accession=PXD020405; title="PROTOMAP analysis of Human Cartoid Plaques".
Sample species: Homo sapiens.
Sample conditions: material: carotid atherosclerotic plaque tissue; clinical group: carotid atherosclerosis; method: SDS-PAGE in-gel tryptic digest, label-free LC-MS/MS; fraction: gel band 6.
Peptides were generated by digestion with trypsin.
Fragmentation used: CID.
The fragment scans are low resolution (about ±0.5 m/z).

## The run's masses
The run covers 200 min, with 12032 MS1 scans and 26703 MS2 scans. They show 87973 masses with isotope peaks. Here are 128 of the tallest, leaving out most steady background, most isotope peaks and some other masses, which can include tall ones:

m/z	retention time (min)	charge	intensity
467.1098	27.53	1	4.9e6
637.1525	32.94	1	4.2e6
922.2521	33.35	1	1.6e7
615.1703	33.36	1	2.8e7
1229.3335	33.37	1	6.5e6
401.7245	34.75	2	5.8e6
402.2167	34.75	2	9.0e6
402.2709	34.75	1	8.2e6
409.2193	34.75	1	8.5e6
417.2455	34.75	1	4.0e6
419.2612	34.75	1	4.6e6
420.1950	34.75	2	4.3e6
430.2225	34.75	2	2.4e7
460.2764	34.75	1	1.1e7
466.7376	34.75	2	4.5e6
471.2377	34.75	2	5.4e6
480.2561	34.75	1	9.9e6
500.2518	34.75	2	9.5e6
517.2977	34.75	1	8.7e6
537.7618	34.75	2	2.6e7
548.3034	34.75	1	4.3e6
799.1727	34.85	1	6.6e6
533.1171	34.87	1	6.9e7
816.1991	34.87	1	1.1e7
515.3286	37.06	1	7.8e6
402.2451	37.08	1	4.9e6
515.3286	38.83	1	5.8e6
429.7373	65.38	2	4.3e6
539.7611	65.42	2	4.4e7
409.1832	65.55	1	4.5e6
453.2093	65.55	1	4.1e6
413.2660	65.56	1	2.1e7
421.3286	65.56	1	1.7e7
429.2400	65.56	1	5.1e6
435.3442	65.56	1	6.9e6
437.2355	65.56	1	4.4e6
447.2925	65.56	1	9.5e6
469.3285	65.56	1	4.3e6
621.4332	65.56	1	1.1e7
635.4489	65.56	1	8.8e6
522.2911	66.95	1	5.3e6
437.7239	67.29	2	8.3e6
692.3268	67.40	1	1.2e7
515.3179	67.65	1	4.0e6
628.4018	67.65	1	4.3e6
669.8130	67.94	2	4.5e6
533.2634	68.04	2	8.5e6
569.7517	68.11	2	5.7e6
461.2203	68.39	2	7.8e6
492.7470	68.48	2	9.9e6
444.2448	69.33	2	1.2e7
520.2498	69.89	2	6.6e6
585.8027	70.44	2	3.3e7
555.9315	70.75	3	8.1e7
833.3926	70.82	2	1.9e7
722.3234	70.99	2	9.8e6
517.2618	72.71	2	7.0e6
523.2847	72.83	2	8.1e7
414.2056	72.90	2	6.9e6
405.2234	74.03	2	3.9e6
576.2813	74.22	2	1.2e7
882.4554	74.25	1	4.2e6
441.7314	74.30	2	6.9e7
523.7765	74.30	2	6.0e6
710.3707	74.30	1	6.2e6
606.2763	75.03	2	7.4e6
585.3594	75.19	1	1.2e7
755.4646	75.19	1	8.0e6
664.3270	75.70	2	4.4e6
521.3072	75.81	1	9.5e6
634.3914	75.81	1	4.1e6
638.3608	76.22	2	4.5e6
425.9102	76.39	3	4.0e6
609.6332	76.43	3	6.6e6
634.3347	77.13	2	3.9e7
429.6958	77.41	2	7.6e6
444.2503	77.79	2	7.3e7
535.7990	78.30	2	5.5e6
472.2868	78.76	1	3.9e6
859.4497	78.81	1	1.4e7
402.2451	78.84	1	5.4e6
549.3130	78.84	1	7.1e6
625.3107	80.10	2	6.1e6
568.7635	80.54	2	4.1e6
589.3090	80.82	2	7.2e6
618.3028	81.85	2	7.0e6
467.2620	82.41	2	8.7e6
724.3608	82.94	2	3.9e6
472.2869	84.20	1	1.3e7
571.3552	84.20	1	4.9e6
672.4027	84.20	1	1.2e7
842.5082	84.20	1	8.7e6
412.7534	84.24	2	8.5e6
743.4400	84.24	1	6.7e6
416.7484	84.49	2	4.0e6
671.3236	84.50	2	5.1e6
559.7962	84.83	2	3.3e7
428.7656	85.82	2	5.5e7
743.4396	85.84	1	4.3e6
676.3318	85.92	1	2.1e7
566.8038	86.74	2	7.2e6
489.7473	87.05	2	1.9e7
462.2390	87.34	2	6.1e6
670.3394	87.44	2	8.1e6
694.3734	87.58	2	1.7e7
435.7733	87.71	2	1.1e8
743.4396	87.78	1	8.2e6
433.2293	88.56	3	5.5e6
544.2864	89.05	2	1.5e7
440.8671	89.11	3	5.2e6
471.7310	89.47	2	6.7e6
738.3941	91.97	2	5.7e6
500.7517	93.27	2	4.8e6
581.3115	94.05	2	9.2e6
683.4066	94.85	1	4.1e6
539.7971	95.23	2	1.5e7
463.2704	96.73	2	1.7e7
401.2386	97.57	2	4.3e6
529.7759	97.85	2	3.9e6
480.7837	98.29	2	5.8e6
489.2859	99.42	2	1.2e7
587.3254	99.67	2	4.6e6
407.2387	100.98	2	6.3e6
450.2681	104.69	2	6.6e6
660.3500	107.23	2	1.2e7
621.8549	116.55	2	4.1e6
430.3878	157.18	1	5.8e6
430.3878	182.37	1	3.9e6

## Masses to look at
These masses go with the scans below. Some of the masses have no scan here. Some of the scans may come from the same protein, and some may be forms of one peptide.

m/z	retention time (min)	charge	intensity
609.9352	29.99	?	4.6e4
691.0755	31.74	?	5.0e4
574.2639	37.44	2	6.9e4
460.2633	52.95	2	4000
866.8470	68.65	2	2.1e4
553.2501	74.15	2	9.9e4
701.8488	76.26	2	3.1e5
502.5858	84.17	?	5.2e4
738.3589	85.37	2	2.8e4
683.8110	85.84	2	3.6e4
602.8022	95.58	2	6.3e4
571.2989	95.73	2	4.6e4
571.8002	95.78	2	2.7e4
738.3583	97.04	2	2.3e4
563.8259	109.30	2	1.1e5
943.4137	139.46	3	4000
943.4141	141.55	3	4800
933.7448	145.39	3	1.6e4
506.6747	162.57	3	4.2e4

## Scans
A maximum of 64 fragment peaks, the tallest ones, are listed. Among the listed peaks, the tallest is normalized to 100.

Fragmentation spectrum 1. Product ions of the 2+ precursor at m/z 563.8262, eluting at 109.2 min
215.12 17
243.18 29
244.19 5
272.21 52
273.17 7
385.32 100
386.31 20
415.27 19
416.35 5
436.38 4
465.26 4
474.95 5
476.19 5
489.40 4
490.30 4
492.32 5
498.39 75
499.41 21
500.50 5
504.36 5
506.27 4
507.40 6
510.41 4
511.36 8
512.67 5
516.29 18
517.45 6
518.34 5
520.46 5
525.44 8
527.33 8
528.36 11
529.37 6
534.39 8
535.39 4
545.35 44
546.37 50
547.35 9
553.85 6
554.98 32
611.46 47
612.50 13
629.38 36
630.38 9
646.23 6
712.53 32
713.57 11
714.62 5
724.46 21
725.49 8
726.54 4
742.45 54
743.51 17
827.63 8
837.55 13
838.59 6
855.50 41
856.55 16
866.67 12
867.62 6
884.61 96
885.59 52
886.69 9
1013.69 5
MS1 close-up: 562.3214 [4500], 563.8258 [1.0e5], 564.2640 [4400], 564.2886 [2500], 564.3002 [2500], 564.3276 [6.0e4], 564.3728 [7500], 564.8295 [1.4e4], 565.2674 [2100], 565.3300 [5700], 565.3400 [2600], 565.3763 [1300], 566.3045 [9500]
What each peak is: 215.12 -> a2+, 243.18 -> b2+, 272.21 -> y2+ or a3+, 385.32 -> y3+, 386.31 -> y3+ M+1, 415.27 -> b4+, 416.35 -> b4+ M+1, 498.39 -> y4+, 499.41 -> y4+ M+1, 507.40 -> y9++, 516.29 -> b5+, 517.45 -> b5+ M+1, 554.98 -> precursor-H2O++, 611.46 -> y5+, 612.50 -> y5+ M+1, 629.38 -> b6+, 630.38 -> b6+ M+1, 712.53 -> y6+, 713.57 -> y6+ M+1, 724.46 -> b7-H2O+, 725.49 -> b7-H2O+ M+1, 742.45 -> b7+, 743.51 -> b7+ M+1, 837.55 -> b8-H2O+, 838.59 -> b8-H2O+ M+1, 855.50 -> b8+, 856.55 -> b8+ M+1, 884.61 -> y8+, 885.59 -> y8+ M+1, 1013.69 -> y9+
Likeliest peptide: LEGDTLIIPR
Probability: 99%
Protein: Basement membrane-specific heparan sulfate proteoglycan core protein (HSPG2, P98160)

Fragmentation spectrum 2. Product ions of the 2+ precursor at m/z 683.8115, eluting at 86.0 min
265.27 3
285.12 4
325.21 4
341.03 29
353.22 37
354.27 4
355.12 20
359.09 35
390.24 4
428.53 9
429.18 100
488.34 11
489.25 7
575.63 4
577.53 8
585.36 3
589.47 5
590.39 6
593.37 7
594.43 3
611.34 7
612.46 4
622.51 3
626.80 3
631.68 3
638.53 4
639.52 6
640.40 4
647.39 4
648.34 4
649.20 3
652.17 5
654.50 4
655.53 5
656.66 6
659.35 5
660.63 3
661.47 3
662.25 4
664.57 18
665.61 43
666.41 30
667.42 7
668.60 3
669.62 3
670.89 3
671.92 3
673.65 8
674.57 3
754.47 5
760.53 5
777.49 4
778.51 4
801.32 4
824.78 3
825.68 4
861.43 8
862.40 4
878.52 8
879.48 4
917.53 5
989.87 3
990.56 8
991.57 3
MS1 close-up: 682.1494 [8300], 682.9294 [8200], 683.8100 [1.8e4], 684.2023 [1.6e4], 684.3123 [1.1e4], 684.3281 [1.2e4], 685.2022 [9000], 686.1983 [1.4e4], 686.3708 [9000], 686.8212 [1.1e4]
What each peak is: 359.09 -> y3+, 390.24 -> b3+, 488.34 -> y4+, 589.47 -> y5+, 590.39 -> b5+, 659.35 -> b6-H2O+, 777.49 -> y7+, 778.51 -> b7+, 878.52 -> y8+, 879.48 -> b8+, 990.56 -> b9-H2O+, 991.57 -> b9-H2O+ M+1
Likeliest peptide: (+27.99)-ETMVTSTTEPSR
Probability: 85%
Protein: Glucosidase 2 subunit beta (PRKCSH, P14314)

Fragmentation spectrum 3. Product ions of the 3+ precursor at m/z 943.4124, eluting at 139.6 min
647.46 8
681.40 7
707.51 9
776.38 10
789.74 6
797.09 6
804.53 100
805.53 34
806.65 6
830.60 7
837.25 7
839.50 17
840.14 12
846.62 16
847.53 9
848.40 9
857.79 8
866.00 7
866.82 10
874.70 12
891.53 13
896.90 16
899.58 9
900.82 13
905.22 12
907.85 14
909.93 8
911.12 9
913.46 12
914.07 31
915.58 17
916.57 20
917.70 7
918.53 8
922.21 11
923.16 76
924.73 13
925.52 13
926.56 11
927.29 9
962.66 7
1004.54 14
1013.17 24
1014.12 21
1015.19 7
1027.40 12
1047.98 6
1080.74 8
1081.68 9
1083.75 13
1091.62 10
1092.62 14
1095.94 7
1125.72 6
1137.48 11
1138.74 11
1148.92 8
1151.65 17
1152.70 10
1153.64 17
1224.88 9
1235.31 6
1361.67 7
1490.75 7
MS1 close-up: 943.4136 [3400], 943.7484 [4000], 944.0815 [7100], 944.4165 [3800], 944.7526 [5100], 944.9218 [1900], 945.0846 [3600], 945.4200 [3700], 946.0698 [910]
What each peak is: 647.46 -> b5+, 707.51 -> y7+, 776.38 -> b6+, 804.53 -> y8+, 805.53 -> y8+ M+1, 830.60 -> y16-H2O++, 839.50 -> y16++, 846.62 -> b15++, 866.00 -> b16-H2O++, 896.90 -> y17++, 915.58 -> y9-H2O+, 923.16 -> b7+, 1013.17 -> b18++, 1027.40 -> y20++, 1080.74 -> y10+, 1091.62 -> y21++, 1125.72 -> b21++, 1137.48 -> y11+, 1151.65 -> b10+, 1152.70 -> b10+ M+1, 1224.88 -> y12+, 1235.31 -> y23++, 1361.67 -> b12+, 1490.75 -> b13+
Likeliest peptide: NMNC(+71.04)IEM(+15.99)GGNPLENSGFEPGAFDGLK
Probability: 65%
Protein: Biglycan (BGN, P21810), if the peptide is right

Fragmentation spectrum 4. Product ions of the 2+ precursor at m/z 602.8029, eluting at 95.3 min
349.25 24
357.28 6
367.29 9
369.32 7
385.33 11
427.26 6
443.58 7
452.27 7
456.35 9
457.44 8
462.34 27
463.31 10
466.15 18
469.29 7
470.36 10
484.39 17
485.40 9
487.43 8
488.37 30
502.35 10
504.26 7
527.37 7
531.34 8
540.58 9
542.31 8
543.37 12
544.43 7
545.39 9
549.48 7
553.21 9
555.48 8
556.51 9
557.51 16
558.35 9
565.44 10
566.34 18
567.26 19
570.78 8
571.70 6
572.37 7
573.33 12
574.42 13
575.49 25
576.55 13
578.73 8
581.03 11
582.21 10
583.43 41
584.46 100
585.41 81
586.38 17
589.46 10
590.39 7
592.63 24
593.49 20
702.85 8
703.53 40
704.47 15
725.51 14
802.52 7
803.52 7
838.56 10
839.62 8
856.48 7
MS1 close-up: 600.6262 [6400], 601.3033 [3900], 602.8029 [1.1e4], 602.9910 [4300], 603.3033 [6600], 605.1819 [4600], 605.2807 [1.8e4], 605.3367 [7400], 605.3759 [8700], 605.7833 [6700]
What each peak is: 349.25 -> y2+, 385.33 -> b4-H2O+, 462.34 -> y3+, 463.31 -> y3+ M+1, 484.39 -> b5-H2O+, 502.35 -> b5+, 575.49 -> y4+, 703.53 -> y5+, 704.47 -> y5+ M+1, 725.51 -> b7-H2O+, 802.52 -> y6+, 838.56 -> b8-H2O+, 856.48 -> b8+
Likeliest peptide: EGDTVQLLC(+71.04)R
Probability: 75%
Protein: Basal cell adhesion molecule (BCAM, P50895), if the peptide is right

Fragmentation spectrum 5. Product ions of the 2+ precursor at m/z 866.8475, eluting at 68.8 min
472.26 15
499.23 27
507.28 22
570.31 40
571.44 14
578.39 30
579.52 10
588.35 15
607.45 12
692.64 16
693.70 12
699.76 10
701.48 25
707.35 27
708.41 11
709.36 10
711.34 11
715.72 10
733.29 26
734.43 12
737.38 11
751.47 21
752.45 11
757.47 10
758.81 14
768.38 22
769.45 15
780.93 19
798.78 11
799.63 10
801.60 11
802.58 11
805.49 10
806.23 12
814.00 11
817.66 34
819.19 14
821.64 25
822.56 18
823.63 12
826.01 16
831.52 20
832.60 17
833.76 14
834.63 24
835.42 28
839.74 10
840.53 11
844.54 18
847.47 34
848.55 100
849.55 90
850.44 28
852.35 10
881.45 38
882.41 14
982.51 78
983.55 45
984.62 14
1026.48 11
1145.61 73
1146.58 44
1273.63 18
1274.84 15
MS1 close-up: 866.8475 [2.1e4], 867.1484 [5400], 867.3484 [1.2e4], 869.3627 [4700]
What each peak is: 499.23 -> b5-H2O+, 507.28 -> y4+, 570.31 -> b6-H2O+, 571.44 -> b6-H2O+ M+1, 578.39 -> y5+, 579.52 -> y5+ M+1, 588.35 -> b6+, 701.48 -> y12++, 707.35 -> y6+, 708.41 -> y6+ M+1, 733.29 -> b7-H2O+, 734.43 -> b7-H2O+ M+1, 751.47 -> b7+, 752.45 -> b7+ M+1, 802.58 -> y14++, 835.42 -> b8-NH3+, 852.35 -> b8+, 881.45 -> y7+, 882.41 -> y7+ M+1, 982.51 -> y8+, 983.55 -> y8+ M+1, 1026.48 -> b9+, 1145.61 -> y9+, 1146.58 -> y9+ M+1, 1273.63 -> y11+
Likeliest peptide: ESDQGAYTC(+71.04)EAM(+15.99)NAR
Probability: 90%
Protein: Basement membrane-specific heparan sulfate proteoglycan core protein (HSPG2, P98160)

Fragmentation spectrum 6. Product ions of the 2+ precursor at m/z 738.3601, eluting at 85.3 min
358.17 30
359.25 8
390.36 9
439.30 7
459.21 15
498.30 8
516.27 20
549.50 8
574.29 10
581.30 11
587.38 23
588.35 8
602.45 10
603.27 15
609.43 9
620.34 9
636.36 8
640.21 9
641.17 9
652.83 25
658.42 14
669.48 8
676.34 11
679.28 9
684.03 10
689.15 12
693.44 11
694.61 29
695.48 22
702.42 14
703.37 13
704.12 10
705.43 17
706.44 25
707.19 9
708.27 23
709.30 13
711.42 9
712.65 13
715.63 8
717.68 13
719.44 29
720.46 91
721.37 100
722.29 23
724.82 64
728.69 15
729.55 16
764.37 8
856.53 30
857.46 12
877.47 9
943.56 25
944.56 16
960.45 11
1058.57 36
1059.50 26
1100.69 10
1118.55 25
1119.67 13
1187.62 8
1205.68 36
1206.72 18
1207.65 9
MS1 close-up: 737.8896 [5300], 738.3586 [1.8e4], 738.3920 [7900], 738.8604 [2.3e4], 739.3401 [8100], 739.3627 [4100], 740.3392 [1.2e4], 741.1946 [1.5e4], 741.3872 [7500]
What each peak is: 358.17 -> y3+, 359.25 -> y3+ M+1, 390.36 -> a4+, 459.21 -> y4+, 498.30 -> y5-H2O+, 516.27 -> b5-NH3+ or y5+, 587.38 -> y6+, 588.35 -> y6+ M+1, 603.27 -> b6-NH3+, 620.34 -> b6+, 658.42 -> y7+, 729.55 -> precursor-H2O++, 856.53 -> y9+, 857.46 -> y9+ M+1, 943.56 -> y10+, 944.56 -> y10+ M+1, 960.45 -> b10+, 1058.57 -> y11+, 1059.50 -> y11+ M+1, 1118.55 -> b12+, 1119.67 -> b12+ M+1, 1205.68 -> y12+, 1206.72 -> y12+ M+1
Likeliest peptide: GNVFS(+27.99)SPTAAGTPNK
Probability: 80%
Could also be: GNVFSS(+27.99)PTAAGTPNK, probability 10%
Protein: Caldesmon (CALD1, Q05682)

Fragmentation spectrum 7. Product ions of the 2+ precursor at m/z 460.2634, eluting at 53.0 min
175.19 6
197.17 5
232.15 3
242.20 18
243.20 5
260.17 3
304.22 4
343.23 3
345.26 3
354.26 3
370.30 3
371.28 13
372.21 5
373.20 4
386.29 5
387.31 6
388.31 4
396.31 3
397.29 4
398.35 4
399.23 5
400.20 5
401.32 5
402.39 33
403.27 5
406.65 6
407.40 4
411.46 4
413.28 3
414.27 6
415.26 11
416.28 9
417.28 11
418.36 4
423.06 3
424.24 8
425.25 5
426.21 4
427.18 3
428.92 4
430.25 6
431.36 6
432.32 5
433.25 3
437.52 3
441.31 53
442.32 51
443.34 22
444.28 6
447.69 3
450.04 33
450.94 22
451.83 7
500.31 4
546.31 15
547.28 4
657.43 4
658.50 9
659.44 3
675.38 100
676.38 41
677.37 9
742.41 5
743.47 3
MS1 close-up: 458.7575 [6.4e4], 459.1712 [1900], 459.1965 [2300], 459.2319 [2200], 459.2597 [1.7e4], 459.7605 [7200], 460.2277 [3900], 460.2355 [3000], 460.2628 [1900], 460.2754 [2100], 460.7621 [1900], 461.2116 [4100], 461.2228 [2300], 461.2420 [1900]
What each peak is: 175.19 -> y1+, 242.20 -> b2+, 304.22 -> y2+, 343.23 -> a3+, 354.26 -> b3-NH3+, 371.28 -> b3+, 399.23 -> y3-H2O+, 402.39 -> y6++, 417.28 -> y3+, 418.36 -> y3+ M+1, 450.04 -> precursor-H2O++, 500.31 -> b4+, 546.31 -> y4+, 547.28 -> y4+ M+1, 657.43 -> y5-H2O+, 675.38 -> y5+, 676.38 -> y5+ M+1, 742.41 -> b6+, 743.47 -> b6+ M+1
Likeliest peptide: LKEEIER at M+3
Probability: 99%
Protein: Caldesmon (CALD1, Q05682) (or a close relative)

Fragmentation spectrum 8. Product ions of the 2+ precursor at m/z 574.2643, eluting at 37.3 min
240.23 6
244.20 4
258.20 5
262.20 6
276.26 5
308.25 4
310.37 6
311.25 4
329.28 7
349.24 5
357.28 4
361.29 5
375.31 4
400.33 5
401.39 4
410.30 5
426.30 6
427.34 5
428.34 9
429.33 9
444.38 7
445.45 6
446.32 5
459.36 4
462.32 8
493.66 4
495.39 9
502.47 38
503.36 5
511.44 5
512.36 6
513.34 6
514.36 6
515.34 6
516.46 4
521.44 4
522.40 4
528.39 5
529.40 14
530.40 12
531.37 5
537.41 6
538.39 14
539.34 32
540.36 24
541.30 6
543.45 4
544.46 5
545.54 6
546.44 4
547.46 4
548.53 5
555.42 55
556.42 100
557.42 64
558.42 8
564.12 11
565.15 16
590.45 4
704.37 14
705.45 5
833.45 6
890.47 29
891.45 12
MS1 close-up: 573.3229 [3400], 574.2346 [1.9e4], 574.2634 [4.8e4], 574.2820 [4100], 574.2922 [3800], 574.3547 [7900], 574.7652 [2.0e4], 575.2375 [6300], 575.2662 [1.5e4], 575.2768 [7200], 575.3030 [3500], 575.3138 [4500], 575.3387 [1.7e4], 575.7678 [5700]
What each peak is: 240.23 -> b3-H2O+, 276.26 -> y2+, 426.30 -> b5-H2O+, 462.32 -> y4+, 502.47 -> y9++, 565.15 -> precursor-H2O++, 590.45 -> y5+, 704.37 -> y6+, 705.45 -> y6+ M+1, 833.45 -> y7+, 890.47 -> y8+, 891.45 -> y8+ M+1
Likeliest peptide: GSIGENQGEEK
Probability: 99%
Protein: a variant or close relative of Caldesmon (CALD1, Q05682)

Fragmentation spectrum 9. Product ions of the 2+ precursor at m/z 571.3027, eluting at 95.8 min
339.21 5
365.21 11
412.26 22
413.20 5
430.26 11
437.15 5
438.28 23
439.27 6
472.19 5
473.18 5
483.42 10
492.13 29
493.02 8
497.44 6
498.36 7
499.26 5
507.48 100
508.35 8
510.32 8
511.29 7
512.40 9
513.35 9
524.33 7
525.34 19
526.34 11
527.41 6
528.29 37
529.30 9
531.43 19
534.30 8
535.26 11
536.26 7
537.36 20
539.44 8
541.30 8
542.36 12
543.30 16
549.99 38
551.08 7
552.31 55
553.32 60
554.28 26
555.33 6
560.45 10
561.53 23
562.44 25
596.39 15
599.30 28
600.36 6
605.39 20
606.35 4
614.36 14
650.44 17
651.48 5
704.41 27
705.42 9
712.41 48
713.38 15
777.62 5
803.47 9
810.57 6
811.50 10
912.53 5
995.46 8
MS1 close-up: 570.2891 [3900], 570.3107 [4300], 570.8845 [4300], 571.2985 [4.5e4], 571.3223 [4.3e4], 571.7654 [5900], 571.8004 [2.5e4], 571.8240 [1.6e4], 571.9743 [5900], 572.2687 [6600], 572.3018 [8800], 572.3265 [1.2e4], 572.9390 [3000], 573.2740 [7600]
What each peak is: 365.21 -> y3+, 412.26 -> b5-H2O+, 413.20 -> b5-H2O+ M+1, 430.26 -> b5+, 510.32 -> y4-H2O+, 525.34 -> b6-H2O+, 528.29 -> y4+, 529.30 -> y4+ M+1, 543.30 -> b6+, 562.44 -> precursor-H2O++, 596.39 -> b7-H2O+, 599.30 -> y5+, 600.36 -> y5+ M+1, 614.36 -> b7+, 712.41 -> y6+, 713.38 -> y6+ M+1, 811.50 -> y7+, 912.53 -> y8+, 995.46 -> b10+
Likeliest peptide: SAATVLAYAM(+15.99)K
Probability: 90%
Protein: Protein phosphatase Slingshot homolog 3 (SSH3, Q8TE77)

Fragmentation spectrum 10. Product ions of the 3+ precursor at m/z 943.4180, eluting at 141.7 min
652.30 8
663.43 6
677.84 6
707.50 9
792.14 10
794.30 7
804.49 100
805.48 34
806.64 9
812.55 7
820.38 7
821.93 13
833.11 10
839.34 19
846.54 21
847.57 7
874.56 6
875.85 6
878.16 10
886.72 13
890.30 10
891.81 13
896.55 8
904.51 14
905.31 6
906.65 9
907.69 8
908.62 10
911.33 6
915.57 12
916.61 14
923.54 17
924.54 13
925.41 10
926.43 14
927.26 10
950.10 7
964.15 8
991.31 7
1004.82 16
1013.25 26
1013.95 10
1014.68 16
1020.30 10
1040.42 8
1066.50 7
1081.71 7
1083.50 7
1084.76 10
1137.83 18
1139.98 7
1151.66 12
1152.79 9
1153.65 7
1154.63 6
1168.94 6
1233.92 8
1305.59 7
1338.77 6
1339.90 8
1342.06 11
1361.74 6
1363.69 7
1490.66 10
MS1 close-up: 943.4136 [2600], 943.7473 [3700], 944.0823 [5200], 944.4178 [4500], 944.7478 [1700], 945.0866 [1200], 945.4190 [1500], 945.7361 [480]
What each peak is: 663.43 -> b5+, 707.50 -> y7+, 804.49 -> y8+, 805.48 -> y8+ M+1, 846.54 -> b15++, 896.55 -> y17++, 915.57 -> y9-H2O+, 923.54 -> b7+, 1013.25 -> b18++, 1083.50 -> y21++, 1137.83 -> y11+, 1151.66 -> b10+, 1152.79 -> b10+ M+1, 1338.77 -> y13+, 1342.06 -> b25++, 1361.74 -> b12+, 1490.66 -> b13+
Likeliest peptide: NM(+15.99)NC(+71.04)IEMGGNPLENSGFEPGAFDGLK
Probability: 35%
Protein: Biglycan (BGN, P21810), if the peptide is right

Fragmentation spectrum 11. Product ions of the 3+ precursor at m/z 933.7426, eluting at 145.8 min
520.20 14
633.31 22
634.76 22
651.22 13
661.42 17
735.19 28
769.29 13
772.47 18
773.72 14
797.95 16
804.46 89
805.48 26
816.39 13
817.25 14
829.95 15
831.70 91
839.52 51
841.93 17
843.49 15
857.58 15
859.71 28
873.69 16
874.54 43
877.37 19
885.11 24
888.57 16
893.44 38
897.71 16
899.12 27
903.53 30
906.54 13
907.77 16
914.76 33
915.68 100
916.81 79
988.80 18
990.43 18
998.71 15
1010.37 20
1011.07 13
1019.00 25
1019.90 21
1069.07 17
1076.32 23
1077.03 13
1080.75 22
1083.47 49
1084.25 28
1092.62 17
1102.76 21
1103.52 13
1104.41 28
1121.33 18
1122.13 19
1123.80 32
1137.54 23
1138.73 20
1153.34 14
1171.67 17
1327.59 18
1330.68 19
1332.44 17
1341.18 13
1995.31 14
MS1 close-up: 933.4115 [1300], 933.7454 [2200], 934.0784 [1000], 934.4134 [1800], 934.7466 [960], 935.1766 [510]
What each peak is: 520.20 -> b4+, 633.31 -> b5+, 804.46 -> y8+, 805.48 -> y8+ M+1, 831.70 -> b15++, 839.52 -> y16++, 893.44 -> b7+, 990.43 -> b9-NH3+, 1019.00 -> y20++, 1080.75 -> y10+, 1083.47 -> y21++, 1104.41 -> b10-NH3+, 1121.33 -> b10+, 1137.54 -> y11+, 1138.73 -> y11+ M+1
Likeliest peptide: NMNC(+57.02)IEMGGNPLENSGFEPGAFDGLK at M+1
Probability: 85%
Protein: Biglycan (BGN, P21810)

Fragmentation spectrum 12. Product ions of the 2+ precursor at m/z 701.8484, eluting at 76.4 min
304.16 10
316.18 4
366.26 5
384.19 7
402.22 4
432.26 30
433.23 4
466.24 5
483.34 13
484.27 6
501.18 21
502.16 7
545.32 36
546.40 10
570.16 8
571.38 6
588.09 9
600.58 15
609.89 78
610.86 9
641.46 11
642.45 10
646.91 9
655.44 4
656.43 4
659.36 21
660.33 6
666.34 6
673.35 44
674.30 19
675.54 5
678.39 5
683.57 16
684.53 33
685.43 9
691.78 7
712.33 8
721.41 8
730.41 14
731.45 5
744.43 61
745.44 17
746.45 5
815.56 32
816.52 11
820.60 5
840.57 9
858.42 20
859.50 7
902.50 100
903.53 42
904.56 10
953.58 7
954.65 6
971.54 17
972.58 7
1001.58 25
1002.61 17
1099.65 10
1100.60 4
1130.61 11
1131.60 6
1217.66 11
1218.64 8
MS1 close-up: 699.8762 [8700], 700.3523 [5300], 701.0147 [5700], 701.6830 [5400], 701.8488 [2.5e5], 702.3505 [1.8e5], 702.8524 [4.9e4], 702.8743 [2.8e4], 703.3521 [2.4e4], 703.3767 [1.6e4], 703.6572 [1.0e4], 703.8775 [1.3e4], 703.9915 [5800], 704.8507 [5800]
What each peak is: 304.16 -> y2+, 384.19 -> b4-H2O+, 402.22 -> b4+, 432.26 -> y3+, 433.23 -> y3+ M+1, 483.34 -> b5-H2O+, 501.18 -> b5+, 502.16 -> b5+ M+1, 545.32 -> y4+, 546.40 -> y4+ M+1, 655.44 -> y5-H2O+, 659.36 -> b7+, 660.33 -> b7+ M+1, 673.35 -> y5+, 674.30 -> y5+ M+1, 712.33 -> b8-H2O+, 730.41 -> b8+, 731.45 -> b8+ M+1, 744.43 -> y6+, 745.44 -> y6+ M+1, 815.56 -> y7+, 816.52 -> y7+ M+1, 858.42 -> b9+, 859.50 -> b9+ M+1, 902.50 -> y8+, 903.53 -> y8+ M+1, 953.58 -> b10-H2O+, 971.54 -> b10+, 972.58 -> b10+ M+1, 1001.58 -> y9+, 1002.61 -> y9+ M+1, 1099.65 -> b11+, 1100.60 -> b11+ M+1, 1130.61 -> y10+, 1131.60 -> y10+ M+1, 1217.66 -> y11+, 1218.64 -> y11+ M+1
Likeliest peptide: GQSEVSAAQLQER
Probability: 99%
Protein: Growth arrest-specific protein 6 (GAS6, Q14393)

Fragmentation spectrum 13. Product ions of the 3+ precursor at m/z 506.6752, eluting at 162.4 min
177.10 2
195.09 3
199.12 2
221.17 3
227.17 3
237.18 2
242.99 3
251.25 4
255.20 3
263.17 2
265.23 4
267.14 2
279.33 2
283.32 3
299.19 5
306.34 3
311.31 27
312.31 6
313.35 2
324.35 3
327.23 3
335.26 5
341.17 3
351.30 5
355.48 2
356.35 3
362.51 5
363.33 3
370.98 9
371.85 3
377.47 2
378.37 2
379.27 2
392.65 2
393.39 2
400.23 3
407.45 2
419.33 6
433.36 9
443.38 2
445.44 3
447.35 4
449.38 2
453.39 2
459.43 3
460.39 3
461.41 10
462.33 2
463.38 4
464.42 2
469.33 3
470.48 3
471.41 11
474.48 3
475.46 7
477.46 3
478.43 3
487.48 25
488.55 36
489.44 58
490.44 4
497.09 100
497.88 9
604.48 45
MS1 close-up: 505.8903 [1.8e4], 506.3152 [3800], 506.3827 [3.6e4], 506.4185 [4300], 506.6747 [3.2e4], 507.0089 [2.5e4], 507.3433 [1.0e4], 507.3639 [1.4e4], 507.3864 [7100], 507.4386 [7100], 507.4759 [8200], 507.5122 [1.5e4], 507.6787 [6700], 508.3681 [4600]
What each peak is: nothing assigned
Likeliest peptide: no peptide assigned

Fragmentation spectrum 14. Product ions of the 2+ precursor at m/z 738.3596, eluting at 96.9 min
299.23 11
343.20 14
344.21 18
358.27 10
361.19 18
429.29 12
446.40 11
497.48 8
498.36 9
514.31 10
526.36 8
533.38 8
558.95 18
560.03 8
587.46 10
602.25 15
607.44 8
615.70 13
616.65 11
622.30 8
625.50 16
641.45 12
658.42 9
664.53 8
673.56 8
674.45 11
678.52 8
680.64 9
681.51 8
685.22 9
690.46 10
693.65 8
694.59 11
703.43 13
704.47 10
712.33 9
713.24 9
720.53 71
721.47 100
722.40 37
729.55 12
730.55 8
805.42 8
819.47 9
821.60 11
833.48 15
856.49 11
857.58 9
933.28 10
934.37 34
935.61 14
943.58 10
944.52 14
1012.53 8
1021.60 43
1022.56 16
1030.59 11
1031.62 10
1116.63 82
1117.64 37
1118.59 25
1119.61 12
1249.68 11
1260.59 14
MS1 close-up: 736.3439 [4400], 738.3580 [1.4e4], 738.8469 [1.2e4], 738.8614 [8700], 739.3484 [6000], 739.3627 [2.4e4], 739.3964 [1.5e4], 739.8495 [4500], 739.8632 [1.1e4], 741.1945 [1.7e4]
What each peak is: 299.23 -> b3+, 358.27 -> y3+, 446.40 -> b4+, 498.36 -> y5-H2O+, 533.38 -> b5+, 587.46 -> y6+, 602.25 -> b6-H2O+, 658.42 -> y7+, 729.55 -> precursor-H2O++, 856.49 -> y9+, 943.58 -> y10+, 1012.53 -> y11-H2O+, 1030.59 -> y11+
Likeliest peptide: (+27.99)-GNVFSSPTAAGTPNK
Probability: 35%
Protein: Caldesmon (CALD1, Q05682), if the peptide is right

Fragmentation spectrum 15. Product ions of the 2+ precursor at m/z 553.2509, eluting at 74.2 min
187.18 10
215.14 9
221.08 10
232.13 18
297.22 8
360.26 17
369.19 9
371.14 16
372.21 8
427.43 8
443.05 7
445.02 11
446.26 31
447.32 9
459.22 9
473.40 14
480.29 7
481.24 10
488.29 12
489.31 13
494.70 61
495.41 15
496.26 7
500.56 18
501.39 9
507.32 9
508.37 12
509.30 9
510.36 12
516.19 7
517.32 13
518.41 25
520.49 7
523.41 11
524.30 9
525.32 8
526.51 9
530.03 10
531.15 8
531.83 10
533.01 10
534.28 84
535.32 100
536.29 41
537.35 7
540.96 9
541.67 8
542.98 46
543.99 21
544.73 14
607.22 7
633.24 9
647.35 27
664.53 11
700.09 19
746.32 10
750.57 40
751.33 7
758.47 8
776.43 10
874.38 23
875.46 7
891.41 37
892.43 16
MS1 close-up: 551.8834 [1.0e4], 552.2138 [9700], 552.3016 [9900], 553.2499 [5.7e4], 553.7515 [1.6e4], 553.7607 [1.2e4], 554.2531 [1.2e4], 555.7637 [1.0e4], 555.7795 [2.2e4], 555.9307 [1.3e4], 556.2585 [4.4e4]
What each peak is: 187.18 -> a2+, 215.14 -> b2+, 232.13 -> y2+, 360.26 -> y3+, 446.26 -> y7++, 459.22 -> b4+, 473.40 -> y4+, 633.24 -> b5+, 647.35 -> y5+, 746.32 -> b6+, 758.47 -> y6-H2O+, 776.43 -> y6+, 874.38 -> b7+, 875.46 -> b7+ M+1, 891.41 -> y7+, 892.43 -> y7+ M+1
Likeliest peptide: DVDEC(+71.04)LQGR
Probability: 90%
Protein: Growth arrest-specific protein 6 (GAS6, Q14393)

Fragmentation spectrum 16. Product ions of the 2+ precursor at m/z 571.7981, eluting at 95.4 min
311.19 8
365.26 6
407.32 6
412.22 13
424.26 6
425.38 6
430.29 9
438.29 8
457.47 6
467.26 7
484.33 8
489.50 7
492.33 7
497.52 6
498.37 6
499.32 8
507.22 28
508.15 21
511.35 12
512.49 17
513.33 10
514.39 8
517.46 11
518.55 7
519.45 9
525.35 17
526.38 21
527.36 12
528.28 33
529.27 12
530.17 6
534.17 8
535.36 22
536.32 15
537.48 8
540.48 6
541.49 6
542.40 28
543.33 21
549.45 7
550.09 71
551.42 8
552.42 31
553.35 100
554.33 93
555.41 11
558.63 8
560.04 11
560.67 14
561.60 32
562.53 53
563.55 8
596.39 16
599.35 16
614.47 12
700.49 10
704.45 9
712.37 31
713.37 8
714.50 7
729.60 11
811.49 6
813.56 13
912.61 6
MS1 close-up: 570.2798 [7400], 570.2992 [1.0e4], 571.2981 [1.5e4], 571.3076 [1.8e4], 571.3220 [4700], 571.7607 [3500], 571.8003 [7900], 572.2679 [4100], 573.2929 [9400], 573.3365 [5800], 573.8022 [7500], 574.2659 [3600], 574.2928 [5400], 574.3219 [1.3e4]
What each peak is: 365.26 -> y3+, 412.22 -> b5-H2O+, 430.29 -> b5+, 492.33 -> y9++, 525.35 -> b6-H2O+, 528.28 -> y4+, 529.27 -> y4+ M+1, 562.53 -> precursor-H2O++, 596.39 -> b7-H2O+, 599.35 -> y5+, 614.47 -> b7+, 712.37 -> y6+, 713.37 -> y6+ M+1, 811.49 -> y7+, 912.61 -> y8+
Likeliest peptide: SAATVLAYAM(+15.99)K at M+1
Probability: 99%
Protein: Protein phosphatase Slingshot homolog 3 (SSH3, Q8TE77)

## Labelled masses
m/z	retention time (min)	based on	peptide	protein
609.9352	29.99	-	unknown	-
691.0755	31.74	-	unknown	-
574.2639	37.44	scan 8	GSIGENQGEEK	a variant or close relative of CALD1
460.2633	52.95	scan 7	LKEEIER at M+3	CALD1 (or a close relative)
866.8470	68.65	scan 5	ESDQGAYTC(+71.04)EAM(+15.99)NAR	HSPG2
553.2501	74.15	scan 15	DVDEC(+71.04)LQGR	GAS6
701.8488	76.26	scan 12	GQSEVSAAQLQER	GAS6
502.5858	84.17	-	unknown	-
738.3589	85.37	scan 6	GNVFS(+27.99)SPTAAGTPNK (site uncertain)	CALD1
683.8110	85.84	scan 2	(+27.99)-ETMVTSTTEPSR	PRKCSH
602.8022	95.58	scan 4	EGDTVQLLC(+71.04)R (uncertain)	BCAM, if the peptide is right
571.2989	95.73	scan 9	SAATVLAYAM(+15.99)K	SSH3
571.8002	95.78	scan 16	SAATVLAYAM(+15.99)K at M+1	SSH3
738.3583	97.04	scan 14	(+27.99)-GNVFSSPTAAGTPNK (only a guess)	CALD1, if the peptide is right
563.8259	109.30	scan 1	LEGDTLIIPR	HSPG2
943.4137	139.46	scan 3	NMNC(+71.04)IEM(+15.99)GGNPLENSGFEPGAFDGLK (uncertain)	BGN, if the peptide is right
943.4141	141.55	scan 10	NM(+15.99)NC(+71.04)IEMGGNPLENSGFEPGAFDGLK (only a guess)	BGN, if the peptide is right
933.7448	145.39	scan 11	NMNC(+57.02)IEMGGNPLENSGFEPGAFDGLK at M+1	BGN
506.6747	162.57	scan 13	unknown	-

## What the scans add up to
- Scans 1 and 5: 2 peptides of Basement membrane-specific heparan sulfate proteoglycan core protein (HSPG2, P98160). These scans cover residues 471-485 and 3258-3267 of its 4391 residues.
- Scans 6, 7 and 8: 3 peptides of Caldesmon (CALD1, Q05682) or of its close relatives. Scan 14 may belong here too.
- Scans 12 and 15: 2 peptides of Growth arrest-specific protein 6 (GAS6, Q14393). These scans cover residues 238-246 and 595-607 of its 678 residues.